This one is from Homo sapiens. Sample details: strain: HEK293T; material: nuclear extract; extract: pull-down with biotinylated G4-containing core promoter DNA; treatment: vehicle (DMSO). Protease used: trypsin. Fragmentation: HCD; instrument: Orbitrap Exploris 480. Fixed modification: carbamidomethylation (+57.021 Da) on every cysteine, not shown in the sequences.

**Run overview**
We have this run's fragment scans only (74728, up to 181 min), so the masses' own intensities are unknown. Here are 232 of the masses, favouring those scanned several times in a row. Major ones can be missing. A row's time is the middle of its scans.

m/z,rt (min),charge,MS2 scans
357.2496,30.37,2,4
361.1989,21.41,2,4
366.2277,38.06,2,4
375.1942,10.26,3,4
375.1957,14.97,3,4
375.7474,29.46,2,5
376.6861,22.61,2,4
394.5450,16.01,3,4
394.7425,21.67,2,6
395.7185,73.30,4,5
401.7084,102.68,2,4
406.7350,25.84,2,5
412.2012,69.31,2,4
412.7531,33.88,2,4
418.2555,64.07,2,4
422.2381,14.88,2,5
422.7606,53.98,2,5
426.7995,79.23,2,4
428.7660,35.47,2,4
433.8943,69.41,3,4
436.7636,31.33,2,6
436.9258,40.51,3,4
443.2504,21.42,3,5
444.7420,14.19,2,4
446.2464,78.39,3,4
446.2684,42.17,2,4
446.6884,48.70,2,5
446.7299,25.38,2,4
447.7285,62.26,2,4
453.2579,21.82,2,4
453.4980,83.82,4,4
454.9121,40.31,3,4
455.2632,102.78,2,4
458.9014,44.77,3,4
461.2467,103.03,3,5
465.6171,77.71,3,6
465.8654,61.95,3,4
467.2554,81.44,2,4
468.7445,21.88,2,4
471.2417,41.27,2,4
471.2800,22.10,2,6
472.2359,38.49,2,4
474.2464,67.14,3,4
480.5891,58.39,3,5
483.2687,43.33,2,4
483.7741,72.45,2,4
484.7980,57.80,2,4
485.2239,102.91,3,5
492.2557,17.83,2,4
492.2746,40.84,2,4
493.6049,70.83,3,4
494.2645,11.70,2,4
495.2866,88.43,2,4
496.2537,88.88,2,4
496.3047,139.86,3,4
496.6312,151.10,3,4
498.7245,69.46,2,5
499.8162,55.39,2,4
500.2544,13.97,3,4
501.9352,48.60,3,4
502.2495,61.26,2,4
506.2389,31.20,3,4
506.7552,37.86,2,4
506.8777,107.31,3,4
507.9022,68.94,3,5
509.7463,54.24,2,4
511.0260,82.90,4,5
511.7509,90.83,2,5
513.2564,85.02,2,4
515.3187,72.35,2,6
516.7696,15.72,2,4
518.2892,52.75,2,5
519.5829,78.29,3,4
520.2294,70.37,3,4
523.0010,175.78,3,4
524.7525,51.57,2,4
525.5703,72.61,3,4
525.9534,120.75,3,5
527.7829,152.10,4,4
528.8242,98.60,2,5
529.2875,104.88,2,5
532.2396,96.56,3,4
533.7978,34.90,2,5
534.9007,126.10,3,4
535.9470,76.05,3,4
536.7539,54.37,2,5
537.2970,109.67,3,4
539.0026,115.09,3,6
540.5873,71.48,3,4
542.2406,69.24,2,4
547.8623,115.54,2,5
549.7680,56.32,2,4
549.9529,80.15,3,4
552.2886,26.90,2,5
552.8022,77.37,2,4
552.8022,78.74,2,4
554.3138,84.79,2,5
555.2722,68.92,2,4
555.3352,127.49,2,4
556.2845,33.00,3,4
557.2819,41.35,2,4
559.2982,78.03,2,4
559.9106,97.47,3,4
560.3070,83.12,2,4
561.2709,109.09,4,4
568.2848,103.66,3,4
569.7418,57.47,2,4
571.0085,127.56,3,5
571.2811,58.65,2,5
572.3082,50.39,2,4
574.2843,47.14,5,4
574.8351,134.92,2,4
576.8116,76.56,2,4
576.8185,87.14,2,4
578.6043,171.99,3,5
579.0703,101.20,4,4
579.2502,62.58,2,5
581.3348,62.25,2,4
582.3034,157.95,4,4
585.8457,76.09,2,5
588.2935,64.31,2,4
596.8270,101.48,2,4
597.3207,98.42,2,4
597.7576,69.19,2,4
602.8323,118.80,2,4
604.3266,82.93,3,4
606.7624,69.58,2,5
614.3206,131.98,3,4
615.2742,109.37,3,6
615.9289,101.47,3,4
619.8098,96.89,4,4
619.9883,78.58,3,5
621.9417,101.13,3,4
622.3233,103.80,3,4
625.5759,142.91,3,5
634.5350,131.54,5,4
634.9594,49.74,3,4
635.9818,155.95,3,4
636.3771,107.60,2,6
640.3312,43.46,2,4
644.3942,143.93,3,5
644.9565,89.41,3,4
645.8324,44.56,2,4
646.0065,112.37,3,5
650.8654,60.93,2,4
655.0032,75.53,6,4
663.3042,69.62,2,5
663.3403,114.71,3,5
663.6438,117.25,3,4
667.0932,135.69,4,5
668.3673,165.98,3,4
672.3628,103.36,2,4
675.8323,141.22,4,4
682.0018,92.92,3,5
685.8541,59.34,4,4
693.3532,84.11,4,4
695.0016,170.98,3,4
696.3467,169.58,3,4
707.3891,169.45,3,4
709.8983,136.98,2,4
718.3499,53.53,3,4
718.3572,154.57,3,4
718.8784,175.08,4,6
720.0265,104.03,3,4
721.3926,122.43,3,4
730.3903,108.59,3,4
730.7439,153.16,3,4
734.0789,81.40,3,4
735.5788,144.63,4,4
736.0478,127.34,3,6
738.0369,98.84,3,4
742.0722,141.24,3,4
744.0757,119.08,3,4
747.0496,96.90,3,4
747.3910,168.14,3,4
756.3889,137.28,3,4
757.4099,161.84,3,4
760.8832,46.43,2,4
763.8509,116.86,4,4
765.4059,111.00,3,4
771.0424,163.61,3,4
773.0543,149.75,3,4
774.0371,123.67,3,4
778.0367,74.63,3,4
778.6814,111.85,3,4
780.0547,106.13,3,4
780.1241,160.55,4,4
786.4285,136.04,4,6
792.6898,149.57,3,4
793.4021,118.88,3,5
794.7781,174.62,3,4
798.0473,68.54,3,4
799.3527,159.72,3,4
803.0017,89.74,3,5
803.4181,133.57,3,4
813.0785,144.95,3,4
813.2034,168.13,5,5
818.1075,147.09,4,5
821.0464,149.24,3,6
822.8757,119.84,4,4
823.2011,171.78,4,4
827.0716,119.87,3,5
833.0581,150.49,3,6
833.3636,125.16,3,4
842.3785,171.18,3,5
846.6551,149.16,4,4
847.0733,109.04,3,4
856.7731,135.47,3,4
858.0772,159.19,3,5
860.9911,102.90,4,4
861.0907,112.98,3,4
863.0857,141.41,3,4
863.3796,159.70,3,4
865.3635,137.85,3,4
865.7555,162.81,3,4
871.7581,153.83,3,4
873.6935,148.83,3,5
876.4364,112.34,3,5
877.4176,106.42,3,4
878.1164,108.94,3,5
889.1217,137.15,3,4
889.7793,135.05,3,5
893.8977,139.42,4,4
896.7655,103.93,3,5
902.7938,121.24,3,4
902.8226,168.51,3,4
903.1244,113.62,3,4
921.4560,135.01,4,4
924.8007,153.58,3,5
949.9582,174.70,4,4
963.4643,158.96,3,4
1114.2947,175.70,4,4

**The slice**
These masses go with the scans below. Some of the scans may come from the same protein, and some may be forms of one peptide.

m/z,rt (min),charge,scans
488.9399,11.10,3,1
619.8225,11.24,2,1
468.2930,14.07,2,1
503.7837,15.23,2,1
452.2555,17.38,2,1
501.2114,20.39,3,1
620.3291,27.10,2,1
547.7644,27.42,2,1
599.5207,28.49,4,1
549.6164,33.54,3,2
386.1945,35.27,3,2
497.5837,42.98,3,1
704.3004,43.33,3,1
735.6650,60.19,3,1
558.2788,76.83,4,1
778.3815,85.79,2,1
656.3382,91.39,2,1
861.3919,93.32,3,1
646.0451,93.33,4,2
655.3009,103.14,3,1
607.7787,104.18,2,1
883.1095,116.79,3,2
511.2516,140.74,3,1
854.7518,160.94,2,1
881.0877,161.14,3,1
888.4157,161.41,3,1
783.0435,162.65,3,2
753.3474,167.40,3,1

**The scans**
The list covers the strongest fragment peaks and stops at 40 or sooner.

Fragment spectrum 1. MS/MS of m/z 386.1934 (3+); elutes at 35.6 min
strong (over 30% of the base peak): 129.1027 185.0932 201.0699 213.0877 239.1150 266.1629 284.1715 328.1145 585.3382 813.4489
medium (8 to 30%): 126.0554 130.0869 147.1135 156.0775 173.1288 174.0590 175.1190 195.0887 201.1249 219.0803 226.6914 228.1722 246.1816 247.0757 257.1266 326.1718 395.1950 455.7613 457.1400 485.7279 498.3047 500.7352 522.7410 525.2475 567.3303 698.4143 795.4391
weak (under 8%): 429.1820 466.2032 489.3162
Top candidate: MDPDLSLTHK [99%]
Peak labels: 129.1027 is y1-18; 130.0869 is y1-17; 147.1135 is y1; 219.0803 is a2; 247.0757 is b2; 266.1629 is y2-18; 284.1715 is y2; 326.1718 is internal PDL; 328.1145 is internal DPD; 498.3047 is y4; 567.3303 is y5-18; 585.3382 is y5; 795.4391 is y7-18; 813.4489 is y7

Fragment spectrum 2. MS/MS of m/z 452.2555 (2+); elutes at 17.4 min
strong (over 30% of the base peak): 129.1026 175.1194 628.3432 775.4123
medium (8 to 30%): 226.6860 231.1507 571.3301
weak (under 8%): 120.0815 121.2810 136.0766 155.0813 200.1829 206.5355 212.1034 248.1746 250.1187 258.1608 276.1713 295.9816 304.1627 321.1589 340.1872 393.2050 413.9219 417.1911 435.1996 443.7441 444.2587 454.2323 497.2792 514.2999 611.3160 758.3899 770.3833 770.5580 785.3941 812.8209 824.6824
Top candidate: KFGGPLER [99%]
Peak labels: 120.0815 is immonium F; 155.0813 is internal GP; 175.1194 is y1; 212.1034 is internal GGP; 248.1746 is a2; 258.1608 is b2-18; 276.1713 is b2; 304.1627 is y2; 340.1872 is internal PLE; 443.7441 is p-17^2; 514.2999 is y4; 611.3160 is y6-17; 628.3432 is y6; 758.3899 is y7-17; 775.4123 is y7

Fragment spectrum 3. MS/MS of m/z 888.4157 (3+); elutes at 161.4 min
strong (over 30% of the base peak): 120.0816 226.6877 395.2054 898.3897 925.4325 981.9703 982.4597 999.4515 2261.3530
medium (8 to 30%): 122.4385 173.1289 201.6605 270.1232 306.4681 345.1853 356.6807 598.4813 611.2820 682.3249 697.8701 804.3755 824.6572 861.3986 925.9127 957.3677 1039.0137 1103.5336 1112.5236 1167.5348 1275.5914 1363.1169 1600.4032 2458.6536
Top candidate: LSEEEILENPDLFLTSEATDYGR with a sodium ion in place of a proton (+21.982 Da) (unlocalised) [40%] / anything else [60%]
Peak labels: 120.0816 is immonium F; 173.1289 is a2; 395.2054 is y3; 611.2820 is y5; 682.3249 is y6; 898.3897 is y8; 925.4325 is y16^2; 981.9703 is y17^2; 999.4515 is y9; 1112.5236 is y10; 1167.5348 is y20^2; 1275.5914 is y22^2

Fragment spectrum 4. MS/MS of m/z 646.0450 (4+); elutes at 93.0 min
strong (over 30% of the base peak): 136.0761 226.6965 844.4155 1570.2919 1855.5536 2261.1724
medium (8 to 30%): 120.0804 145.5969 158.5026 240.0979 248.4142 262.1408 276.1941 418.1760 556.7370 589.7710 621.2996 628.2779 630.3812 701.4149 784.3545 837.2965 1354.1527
Top candidate: CKEYSDDKVQLAMQTYEMVDK [60%] / anything else [40%]
Peak labels: 136.0761 is immonium Y; 262.1408 is y2; 418.1760 is b3; 621.2996 is y5; 784.3545 is y6

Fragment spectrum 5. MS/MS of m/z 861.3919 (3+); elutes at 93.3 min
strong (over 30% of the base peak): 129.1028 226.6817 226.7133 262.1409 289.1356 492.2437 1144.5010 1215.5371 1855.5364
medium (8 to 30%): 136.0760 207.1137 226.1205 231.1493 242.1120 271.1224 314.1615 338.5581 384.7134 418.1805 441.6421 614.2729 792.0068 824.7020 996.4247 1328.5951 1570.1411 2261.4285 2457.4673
Top candidate: CKEYSDDKVQLAMQTYEMVDK picked at isotope +1 [90%]
Peak labels: 129.1028 is y1-18; 136.0760 is immonium Y; 262.1409 is y2; 271.1224 is b2-18; 289.1356 is b2; 418.1805 is b3; 492.2437 is y4; 996.4247 is y8-17; 1144.5010 is y9; 1215.5371 is y10

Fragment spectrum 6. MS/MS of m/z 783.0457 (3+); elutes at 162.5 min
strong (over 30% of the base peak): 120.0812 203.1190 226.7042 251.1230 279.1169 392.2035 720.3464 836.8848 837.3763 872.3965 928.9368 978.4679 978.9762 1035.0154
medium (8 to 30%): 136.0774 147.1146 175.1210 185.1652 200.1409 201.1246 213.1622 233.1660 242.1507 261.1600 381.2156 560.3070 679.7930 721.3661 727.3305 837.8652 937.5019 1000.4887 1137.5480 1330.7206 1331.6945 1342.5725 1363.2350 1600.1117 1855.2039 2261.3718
Top candidate: FMLVLASNLPEQFDCAINSR + a sodium ion in place of a proton (+21.982 Da) (site open) [40%] / anything else [60%]
Peak labels: 120.0812 is immonium F; 175.1210 is y1; 185.1652 is internal LV-28; 213.1622 is internal LV; 251.1230 is a2; 279.1169 is b2; 392.2035 is b3; 560.3070 is y5; 679.7930 is y11^2; 720.3464 is y6; 727.3305 is y12-18^2; 836.8848 is y14^2; 872.3965 is y15^2; 928.9368 is y16^2; 978.4679 is y17^2; 978.9762 is y17^2 13C; 1035.0154 is y18^2

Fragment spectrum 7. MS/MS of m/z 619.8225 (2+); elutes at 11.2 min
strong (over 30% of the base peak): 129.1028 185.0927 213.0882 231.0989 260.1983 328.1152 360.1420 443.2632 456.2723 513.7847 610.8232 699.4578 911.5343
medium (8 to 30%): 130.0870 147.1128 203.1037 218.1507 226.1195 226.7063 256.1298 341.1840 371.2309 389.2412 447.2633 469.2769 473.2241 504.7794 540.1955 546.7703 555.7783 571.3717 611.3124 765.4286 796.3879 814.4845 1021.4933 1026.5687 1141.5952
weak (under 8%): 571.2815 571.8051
Top candidate: PDDPDKKPQAK [99%]
Peak labels: 129.1028 is y1-18; 130.0870 is y1-17; 147.1128 is y1; 185.0927 is a2; 213.0882 is b2; 218.1507 is y2; 226.1195 is internal PQ; 328.1152 is b3; 341.1840 is internal PDK; 443.2632 is y4; 447.2633 is y8-18^2; 456.2723 is y8^2; 469.2769 is internal PDKK; 504.7794 is y9-18^2; 513.7847 is y9^2; 540.1955 is b5; 546.7703 is b10^2; 610.8232 is p-18^2; 611.3124 is p-17^2; 699.4578 is y6; 796.3879 is b7; 814.4845 is y7; 911.5343 is y8; 1021.4933 is b9; 1026.5687 is y9; 1141.5952 is y10

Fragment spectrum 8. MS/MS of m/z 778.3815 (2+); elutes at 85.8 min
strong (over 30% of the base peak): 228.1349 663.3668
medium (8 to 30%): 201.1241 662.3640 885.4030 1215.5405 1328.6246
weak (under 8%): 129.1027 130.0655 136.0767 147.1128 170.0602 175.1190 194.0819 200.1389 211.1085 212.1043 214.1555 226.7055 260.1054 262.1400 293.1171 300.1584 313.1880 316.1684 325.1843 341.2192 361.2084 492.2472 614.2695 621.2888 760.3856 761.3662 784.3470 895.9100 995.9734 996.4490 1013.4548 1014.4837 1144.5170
Top candidate: VQLAMQTYEMVDK [99%]
Peak labels: 129.1027 is y1-18; 136.0767 is immonium Y; 147.1128 is y1; 200.1389 is a2; 211.1085 is b2-17; 228.1349 is b2; 262.1400 is y2; 313.1880 is internal QLA; 316.1684 is internal LAM; 341.2192 is b3; 361.2084 is y3; 492.2472 is y4; 621.2888 is y5; 784.3470 is y6; 885.4030 is y7; 1013.4548 is y8; 1215.5405 is y10; 1328.6246 is y11

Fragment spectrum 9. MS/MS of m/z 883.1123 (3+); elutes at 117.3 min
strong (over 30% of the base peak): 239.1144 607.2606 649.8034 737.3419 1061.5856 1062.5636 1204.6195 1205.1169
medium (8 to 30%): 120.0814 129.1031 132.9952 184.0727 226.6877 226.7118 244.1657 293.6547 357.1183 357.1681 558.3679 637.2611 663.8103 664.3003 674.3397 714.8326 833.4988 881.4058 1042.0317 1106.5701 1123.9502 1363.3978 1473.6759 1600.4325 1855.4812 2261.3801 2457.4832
Top candidate: KVEAAHCAACDLFIPMQFGIIQK [90%]
Peak labels: 120.0814 is immonium F; 129.1031 is y1-18; 558.3679 is y5; 607.2606 is b11^2; 663.8103 is b12^2; 674.3397 is internal PMQFGI; 737.3419 is b13^2; 833.4988 is y7; 1061.5856 is y9; 1473.6759 is b13

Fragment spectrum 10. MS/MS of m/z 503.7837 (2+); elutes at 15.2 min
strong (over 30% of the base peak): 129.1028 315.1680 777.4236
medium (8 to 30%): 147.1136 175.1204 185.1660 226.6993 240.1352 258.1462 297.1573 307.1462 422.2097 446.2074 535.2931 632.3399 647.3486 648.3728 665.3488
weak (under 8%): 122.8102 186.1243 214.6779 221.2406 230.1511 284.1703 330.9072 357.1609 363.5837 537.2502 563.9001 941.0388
Top candidate: TKELIGSMK [99%]
Peak labels: 129.1028 is y1-18; 147.1136 is y1; 230.1511 is b2; 422.2097 is y4; 535.2931 is y5; 648.3728 is y6; 777.4236 is y7

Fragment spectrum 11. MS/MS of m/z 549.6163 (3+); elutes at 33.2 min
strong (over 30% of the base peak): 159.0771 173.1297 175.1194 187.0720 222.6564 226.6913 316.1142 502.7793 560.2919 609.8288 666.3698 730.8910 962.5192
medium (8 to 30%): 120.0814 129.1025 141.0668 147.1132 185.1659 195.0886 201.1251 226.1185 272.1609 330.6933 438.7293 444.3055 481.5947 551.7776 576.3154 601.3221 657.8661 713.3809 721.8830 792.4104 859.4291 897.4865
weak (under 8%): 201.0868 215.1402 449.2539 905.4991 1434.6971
Top candidate: DAELVDKSETDLRR [99%]
Peak labels: 159.0771 is a2; 175.1194 is y1; 187.0720 is b2; 201.0868 is internal AE; 222.6564 is y3^2; 316.1142 is b3; 330.6933 is y5^2; 438.7293 is y7^2; 444.3055 is y3; 502.7793 is y8^2; 551.7776 is y9-17^2; 560.2919 is y9^2; 609.8288 is y10^2; 666.3698 is y11^2; 721.8830 is y12-18^2; 730.8910 is y12^2; 859.4291 is y7-17

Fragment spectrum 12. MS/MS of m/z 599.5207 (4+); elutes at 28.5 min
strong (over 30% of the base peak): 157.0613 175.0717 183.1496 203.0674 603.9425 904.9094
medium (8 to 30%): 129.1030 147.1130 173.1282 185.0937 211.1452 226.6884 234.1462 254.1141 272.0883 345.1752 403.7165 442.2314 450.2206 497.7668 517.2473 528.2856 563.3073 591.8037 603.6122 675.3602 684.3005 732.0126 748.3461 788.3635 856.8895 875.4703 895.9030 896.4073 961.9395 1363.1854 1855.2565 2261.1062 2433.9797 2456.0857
Top candidate: SDSSPLPSEKSDEDDDKLSESK [90%]
Peak labels: 129.1030 is y1-18; 147.1130 is y1; 175.0717 is a2; 183.1496 is internal PL-28; 185.0937 is internal SP; 203.0674 is b2; 211.1452 is internal PL; 234.1462 is y2; 272.0883 is b3-18; 345.1752 is y3-18; 403.7165 is y7^2; 442.2314 is internal PSEK; 450.2206 is y4; 563.3073 is y5; 603.6122 is y16^3; 603.9425 is y16^3 13C; 684.3005 is y12^2; 748.3461 is y13^2; 895.9030 is y16-18^2; 896.4073 is y16-17^2; 904.9094 is y16^2

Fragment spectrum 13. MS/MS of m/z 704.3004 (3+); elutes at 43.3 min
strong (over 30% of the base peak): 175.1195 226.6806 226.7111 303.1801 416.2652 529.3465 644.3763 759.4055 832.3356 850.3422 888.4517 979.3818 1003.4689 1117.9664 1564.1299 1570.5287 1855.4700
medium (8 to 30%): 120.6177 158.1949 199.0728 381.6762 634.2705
Top candidate: KTSSDDESEEDEDDLLQR [99%]
Peak labels: 175.1195 is y1; 303.1801 is y2; 416.2652 is y3; 529.3465 is y4; 634.2705 is b6; 644.3763 is y5; 759.4055 is y6; 832.3356 is b8-18; 850.3422 is b8; 888.4517 is y7; 979.3818 is b9; 1003.4689 is y8

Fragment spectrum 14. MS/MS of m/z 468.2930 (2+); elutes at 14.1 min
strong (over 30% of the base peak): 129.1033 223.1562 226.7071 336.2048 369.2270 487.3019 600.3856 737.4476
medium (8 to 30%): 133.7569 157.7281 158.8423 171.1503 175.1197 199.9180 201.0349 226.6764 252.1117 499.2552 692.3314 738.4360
Top candidate: VVHIIQAR [99%]
Peak labels: 171.1503 is a2; 175.1197 is y1; 336.2048 is b3; 369.2270 is y6^2; 487.3019 is y4; 600.3856 is y5; 737.4476 is y6

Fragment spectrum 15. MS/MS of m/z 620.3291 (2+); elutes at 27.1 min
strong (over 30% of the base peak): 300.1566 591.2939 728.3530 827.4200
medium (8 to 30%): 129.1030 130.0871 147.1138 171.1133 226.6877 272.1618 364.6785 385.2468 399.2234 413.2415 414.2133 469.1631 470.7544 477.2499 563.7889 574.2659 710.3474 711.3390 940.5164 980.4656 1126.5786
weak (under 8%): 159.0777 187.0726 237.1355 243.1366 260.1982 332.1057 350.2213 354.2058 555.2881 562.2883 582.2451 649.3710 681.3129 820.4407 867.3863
Top candidate: LGELVHNGCIK [99%]
Peak labels: 129.1030 is y1-18; 130.0871 is y1-17; 147.1138 is y1; 159.0777 is internal GE-28; 171.1133 is b2; 187.0726 is internal GE; 237.1355 is internal VH; 243.1366 is internal EL; 260.1982 is y2; 272.1618 is a3; 300.1566 is b3; 332.1057 is internal NGC; 350.2213 is internal LVH; 364.6785 is y6^2; 385.2468 is a4; 399.2234 is internal GELV; 413.2415 is b4; 414.2133 is y7^2; 469.1631 is internal HNGC; 470.7544 is y8^2; 477.2499 is y4; 563.7889 is y10^2; 574.2659 is y5-17; 591.2939 is y5; 649.3710 is b6; 728.3530 is y6; 820.4407 is b8; 827.4200 is y7; 940.5164 is y8; 980.4656 is b9; 1126.5786 is y10

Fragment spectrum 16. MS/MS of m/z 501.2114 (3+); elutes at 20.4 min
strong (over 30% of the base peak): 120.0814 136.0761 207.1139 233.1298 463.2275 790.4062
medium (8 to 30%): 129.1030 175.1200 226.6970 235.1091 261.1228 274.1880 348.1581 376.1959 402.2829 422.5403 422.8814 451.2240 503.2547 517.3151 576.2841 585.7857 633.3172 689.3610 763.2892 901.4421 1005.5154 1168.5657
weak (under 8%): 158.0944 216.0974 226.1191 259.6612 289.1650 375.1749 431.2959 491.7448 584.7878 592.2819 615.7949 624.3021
Top candidate: DKMEGSDFESSGGR [90%]
Peak labels: 120.0814 is immonium F; 158.0944 is y1-17; 175.1200 is y1; 226.1191 is b2-18; 289.1650 is y3; 375.1749 is b3; 376.1959 is y4; 463.2275 is y5; 592.2819 is y6; 763.2892 is b7
Probably mixed in: AYPYSQTGDDKVR, charge 3, m/z 500.58; its peaks: 235.1091 is b2; 274.1880 is y2; 402.2829 is y3; 517.3151 is y4; 689.3610 is y6; 790.4062 is y7; 1168.5657 is y10

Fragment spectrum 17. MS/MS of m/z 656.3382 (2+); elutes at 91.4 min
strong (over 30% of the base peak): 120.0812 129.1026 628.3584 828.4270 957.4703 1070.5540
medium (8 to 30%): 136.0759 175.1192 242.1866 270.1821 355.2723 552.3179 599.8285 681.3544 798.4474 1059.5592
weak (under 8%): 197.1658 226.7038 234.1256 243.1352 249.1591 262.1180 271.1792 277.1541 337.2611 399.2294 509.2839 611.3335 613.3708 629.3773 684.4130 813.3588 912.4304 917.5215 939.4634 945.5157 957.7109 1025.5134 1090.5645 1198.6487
Top candidate: IRELTANFNFS [90%]
Peak labels: 120.0812 is immonium F; 399.2294 is b3; 613.3708 is b5; 684.4130 is b6; 798.4474 is b7; 917.5215 is a8; 945.5157 is b8; 1059.5592 is b9

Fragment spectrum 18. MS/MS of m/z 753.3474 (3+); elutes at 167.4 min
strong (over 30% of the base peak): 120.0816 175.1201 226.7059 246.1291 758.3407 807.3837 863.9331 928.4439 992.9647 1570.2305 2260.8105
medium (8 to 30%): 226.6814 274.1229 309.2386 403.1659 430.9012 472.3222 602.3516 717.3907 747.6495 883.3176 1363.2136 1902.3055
Top candidate: CLEELVFGDVENDEDALLR, carrying a sodium ion in place of a proton (+21.982 Da) at an undetermined site [40%] / anything else [60%]
Peak labels: 120.0816 is immonium F; 175.1201 is y1; 246.1291 is a2; 274.1229 is b2; 403.1659 is b3; 472.3222 is y4; 807.3837 is y14^2; 863.9331 is y15^2; 928.4439 is y16^2; 992.9647 is y17^2

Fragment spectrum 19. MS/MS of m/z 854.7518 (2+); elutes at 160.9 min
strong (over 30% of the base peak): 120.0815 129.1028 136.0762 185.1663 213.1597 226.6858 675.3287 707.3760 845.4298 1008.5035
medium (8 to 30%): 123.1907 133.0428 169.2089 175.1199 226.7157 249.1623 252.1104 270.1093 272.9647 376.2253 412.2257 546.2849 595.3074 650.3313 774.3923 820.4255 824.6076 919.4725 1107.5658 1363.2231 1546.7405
Top candidate: unidentified

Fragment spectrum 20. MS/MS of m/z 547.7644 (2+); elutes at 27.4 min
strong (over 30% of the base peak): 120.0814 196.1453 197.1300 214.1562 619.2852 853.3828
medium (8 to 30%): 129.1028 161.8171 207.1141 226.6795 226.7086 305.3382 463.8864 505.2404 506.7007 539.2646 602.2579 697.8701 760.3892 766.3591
Top candidate: QISFNGSEGR [90%]
Peak labels: 120.0814 is immonium F; 214.1562 is a2; 505.2404 is y5; 602.2579 is y6-17; 619.2852 is y6; 766.3591 is y7; 853.3828 is y8

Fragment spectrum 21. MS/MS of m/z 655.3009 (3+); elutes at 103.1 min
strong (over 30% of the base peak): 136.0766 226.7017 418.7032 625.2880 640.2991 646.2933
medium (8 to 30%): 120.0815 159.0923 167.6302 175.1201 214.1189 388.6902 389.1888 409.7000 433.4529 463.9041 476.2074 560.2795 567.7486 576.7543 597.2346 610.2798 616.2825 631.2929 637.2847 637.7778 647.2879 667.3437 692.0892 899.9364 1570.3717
Top candidate: none found

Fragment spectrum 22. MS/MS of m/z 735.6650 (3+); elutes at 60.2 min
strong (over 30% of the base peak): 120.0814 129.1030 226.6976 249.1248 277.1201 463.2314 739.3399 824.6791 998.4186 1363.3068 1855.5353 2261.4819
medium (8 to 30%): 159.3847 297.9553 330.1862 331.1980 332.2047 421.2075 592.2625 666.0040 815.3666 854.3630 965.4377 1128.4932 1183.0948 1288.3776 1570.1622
Top candidate: FEADLKDKMEGSDFESSGGR [90%]
Peak labels: 120.0814 is immonium F; 249.1248 is a2; 277.1201 is b2; 463.2314 is y5; 592.2625 is y6; 739.3399 is y7; 815.3666 is y15^2; 854.3630 is y8; 998.4186 is y10

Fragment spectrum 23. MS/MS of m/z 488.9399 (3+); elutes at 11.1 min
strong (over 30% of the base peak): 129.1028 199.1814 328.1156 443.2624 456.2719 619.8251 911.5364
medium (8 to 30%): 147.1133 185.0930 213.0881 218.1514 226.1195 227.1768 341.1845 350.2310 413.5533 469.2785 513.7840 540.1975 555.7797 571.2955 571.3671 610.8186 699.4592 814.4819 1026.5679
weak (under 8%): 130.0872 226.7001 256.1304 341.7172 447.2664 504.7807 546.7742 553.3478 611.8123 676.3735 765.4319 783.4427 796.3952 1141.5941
Against scan 7, this peptide measures about 226.17 Da heavier. The peaks in common include scan 7's y4, y6, y7, y8, y8^2, y9, y9^2 and y10.
Top candidate: ILPDDPDKKPQAK [99%]
Peak labels: 129.1028 is y1-18; 130.0872 is y1-17; 147.1133 is y1; 185.0930 is internal PD-28; 199.1814 is a2; 213.0881 is internal PD; 218.1514 is y2; 226.1195 is internal PQ; 227.1768 is b2; 328.1156 is internal PDD; 341.1845 is internal PDK; 341.7172 is y6-17^2; 350.2310 is y6^2; 413.5533 is y11^3; 443.2624 is y4; 447.2664 is y8-18^2; 456.2719 is y8^2; 469.2785 is internal PDKK; 504.7807 is y9-18^2; 513.7840 is y9^2; 540.1975 is internal PDDPD; 571.2955 is y10^2; 571.3671 is y5; 610.8186 is y11-18^2; 619.8251 is y11^2; 676.3735 is y12^2; 699.4592 is y6; 814.4819 is y7; 911.5364 is y8; 1026.5679 is y9; 1141.5941 is y10

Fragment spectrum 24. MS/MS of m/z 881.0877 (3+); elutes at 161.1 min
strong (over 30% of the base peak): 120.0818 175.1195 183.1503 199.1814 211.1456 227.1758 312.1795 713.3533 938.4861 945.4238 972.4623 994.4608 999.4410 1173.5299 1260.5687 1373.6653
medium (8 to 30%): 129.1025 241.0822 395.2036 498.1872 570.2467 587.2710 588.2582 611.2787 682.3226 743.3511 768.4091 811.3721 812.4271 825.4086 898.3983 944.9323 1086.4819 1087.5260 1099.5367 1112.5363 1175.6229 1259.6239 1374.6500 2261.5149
Top candidate: LSEEEILENPDLFLTSEATDYGR [90%]
Peak labels: 120.0818 is immonium F; 175.1195 is y1; 395.2036 is y3; 570.2467 is b5-18; 588.2582 is b5; 611.2787 is y5; 682.3226 is y6; 811.3721 is y7; 898.3983 is y8; 999.4410 is y9; 1112.5363 is y10; 1259.6239 is y11

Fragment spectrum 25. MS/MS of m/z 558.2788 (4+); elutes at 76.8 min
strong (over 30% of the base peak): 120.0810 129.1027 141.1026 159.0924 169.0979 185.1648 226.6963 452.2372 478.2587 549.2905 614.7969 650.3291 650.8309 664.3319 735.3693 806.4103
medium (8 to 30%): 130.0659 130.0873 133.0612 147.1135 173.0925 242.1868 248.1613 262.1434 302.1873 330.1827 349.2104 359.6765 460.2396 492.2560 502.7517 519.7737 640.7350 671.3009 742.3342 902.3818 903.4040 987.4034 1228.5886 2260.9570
Top candidate: LKEEFQHAMGGVPAWAETTK [99%]
Peak labels: 120.0810 is immonium F; 129.1027 is y1-18; 130.0873 is y1-17; 141.1026 is internal PA-28; 147.1135 is y1; 159.0924 is immonium W; 169.0979 is internal PA; 242.1868 is b2; 248.1613 is y2; 349.2104 is y3; 359.6765 is y6-17^2; 452.2372 is y8^2; 460.2396 is y4-18; 478.2587 is y4; 492.2560 is b8^2; 549.2905 is y5; 614.7969 is b11^2; 650.8309 is y13-18^2; 664.3319 is b12^2; 735.3693 is y6; 806.4103 is y7; 1228.5886 is b11

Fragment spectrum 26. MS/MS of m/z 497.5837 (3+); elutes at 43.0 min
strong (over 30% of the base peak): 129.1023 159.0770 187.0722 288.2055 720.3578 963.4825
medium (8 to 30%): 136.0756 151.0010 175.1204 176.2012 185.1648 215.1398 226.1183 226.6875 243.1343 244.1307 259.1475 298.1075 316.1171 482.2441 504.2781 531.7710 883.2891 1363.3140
Compared with scan 11, the neutral mass is about 156.10 Da lighter. The peaks in common include scan 11's b2, b3 and y1. Moved by the same mass, divided by the ion's charge: scan 11's y3 to 288.2055 (y2 here), y9^2 to 482.2441 (y8^2 here).
Top candidate: DAELVDKSETDLR [99%]
Peak labels: 159.0770 is a2; 175.1204 is y1; 187.0722 is b2; 215.1398 is internal EL-28; 243.1343 is internal EL; 244.1307 is y4-17^2; 288.2055 is y2; 298.1075 is b3-18; 316.1171 is b3; 482.2441 is y8^2; 504.2781 is y4; 720.3578 is y6; 963.4825 is y8

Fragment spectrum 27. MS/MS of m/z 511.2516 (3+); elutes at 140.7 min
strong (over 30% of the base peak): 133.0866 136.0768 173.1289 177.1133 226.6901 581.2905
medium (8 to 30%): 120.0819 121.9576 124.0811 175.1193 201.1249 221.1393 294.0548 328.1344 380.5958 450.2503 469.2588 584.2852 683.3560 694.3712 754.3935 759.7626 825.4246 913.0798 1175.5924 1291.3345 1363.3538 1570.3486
Top candidate: no confident match

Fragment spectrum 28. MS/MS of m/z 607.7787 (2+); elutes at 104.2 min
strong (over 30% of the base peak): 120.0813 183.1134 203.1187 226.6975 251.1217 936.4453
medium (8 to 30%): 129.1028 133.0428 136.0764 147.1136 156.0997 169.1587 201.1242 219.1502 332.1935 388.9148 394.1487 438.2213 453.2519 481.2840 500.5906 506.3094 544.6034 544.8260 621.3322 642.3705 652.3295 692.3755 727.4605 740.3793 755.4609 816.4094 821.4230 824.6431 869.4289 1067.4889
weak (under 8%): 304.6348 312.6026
Top candidate: FMDEADAFLR [99%]
Peak labels: 120.0813 is immonium F; 251.1217 is a2; 394.1487 is b3; 506.3094 is y4; 621.3322 is y5; 692.3755 is y6; 821.4230 is y7; 936.4453 is y8; 1067.4889 is y9

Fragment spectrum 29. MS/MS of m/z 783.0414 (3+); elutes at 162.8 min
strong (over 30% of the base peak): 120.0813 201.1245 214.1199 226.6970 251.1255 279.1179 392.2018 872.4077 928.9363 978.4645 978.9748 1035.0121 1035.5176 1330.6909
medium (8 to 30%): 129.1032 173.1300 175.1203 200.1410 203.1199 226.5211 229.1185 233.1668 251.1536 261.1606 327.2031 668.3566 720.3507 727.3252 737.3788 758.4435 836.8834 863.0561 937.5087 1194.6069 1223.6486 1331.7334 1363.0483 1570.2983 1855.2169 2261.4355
Top candidate: FMLVLASNLPEQFDCAINSR with a sodium ion in place of a proton (+21.982 Da); the site is not settled [30%] / anything else [70%]
Peak labels: 120.0813 is immonium F; 175.1203 is y1; 251.1255 is a2; 279.1179 is b2; 392.2018 is b3; 720.3507 is y6; 727.3252 is y12-18^2; 836.8834 is y14^2; 928.9363 is y16^2; 978.4645 is y17^2; 978.9748 is y17^2 13C; 1035.0121 is y18^2; 1035.5176 is y18^2 13C

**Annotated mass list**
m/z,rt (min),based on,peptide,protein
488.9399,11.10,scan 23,ILPDDPDKKPQAK,CHD1
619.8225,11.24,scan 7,PDDPDKKPQAK,CHD1
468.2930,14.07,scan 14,VVHIIQAR,BRD2
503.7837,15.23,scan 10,TKELIGSMK,UTP18
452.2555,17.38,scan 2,KFGGPLER,CHD1
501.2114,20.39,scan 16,DKMEGSDFESSGGR,ING5
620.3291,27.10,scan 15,LGELVHNGCIK,CHD1
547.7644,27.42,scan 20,QISFNGSEGR,CHD1
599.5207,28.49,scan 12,SDSSPLPSEKSDEDDDKLSESK,CHD1
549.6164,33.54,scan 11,DAELVDKSETDLRR,CHD1
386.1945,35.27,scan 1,MDPDLSLTHK,CHD1
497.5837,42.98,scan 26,DAELVDKSETDLR,CHD1
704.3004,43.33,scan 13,KTSSDDESEEDEDDLLQR,UTP18
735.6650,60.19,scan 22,FEADLKDKMEGSDFESSGGR,ING5
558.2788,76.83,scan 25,LKEEFQHAMGGVPAWAETTK,UTP18
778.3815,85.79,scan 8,VQLAMQTYEMVDK,ING5 (or a close relative)
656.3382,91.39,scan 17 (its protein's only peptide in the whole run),IRELTANFNFS,HOXA10 (rests on one peptide)
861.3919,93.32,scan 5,CKEYSDDKVQLAMQTYEMVDK picked at isotope +1,ING5
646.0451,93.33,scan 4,CKEYSDDKVQLAMQTYEMVDK (uncertain),"ING5, if the peptide is right"
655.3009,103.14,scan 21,unlabelled,-
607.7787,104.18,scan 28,FMDEADAFLR,ATAD3B
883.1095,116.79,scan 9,KVEAAHCAACDLFIPMQFGIIQK,AKAP8L
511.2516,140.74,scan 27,unlabelled,-
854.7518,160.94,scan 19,unlabelled,-
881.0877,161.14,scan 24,LSEEEILENPDLFLTSEATDYGR,RCN2
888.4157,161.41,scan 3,"LSEEEILENPDLFLTSEATDYGR and a sodium ion in place of a proton (+21.982 Da), position not fixed by the fragments (only a guess)","RCN2, if the peptide is right"
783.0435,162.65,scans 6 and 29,FMLVLASNLPEQFDCAINSR with a sodium ion in place of a proton (+21.982 Da); the site is not settled (only a guess),"ATAD3B, if the peptide is right"
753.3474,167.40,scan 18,"CLEELVFGDVENDEDALLR, carrying a sodium ion in place of a proton (+21.982 Da) at an undetermined site (only a guess)","UTP18, if the peptide is right"

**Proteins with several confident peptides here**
- Scans 1, 2, 7, 11, 12, 15, 20, 23 and 26: 9 peptides of Chromodomain-helicase-DNA-binding protein 1 (CHD1, O14646). These scans cover residues 1079-1088, 1140-1147, 1154-1178, 1278-1300 and 1353-1374 of its 1710 residues.
- Scans 5, 8, 16 and 22: 4 peptides of Inhibitor of growth protein 5 (ING5, Q8WYH8). These scans cover residues 75-95 and 107-126 of its 240 residues. 1 of the peptides could also come from a close relative. Scan 4 may belong here too.
- Scans 10, 13 and 25: 3 peptides of U3 small nucleolar RNA-associated protein 18 homolog (UTP18, Q9Y5J1). These scans cover residues 182-201, 203-220 and 372-380 of its 556 residues. Scan 18 may belong here too.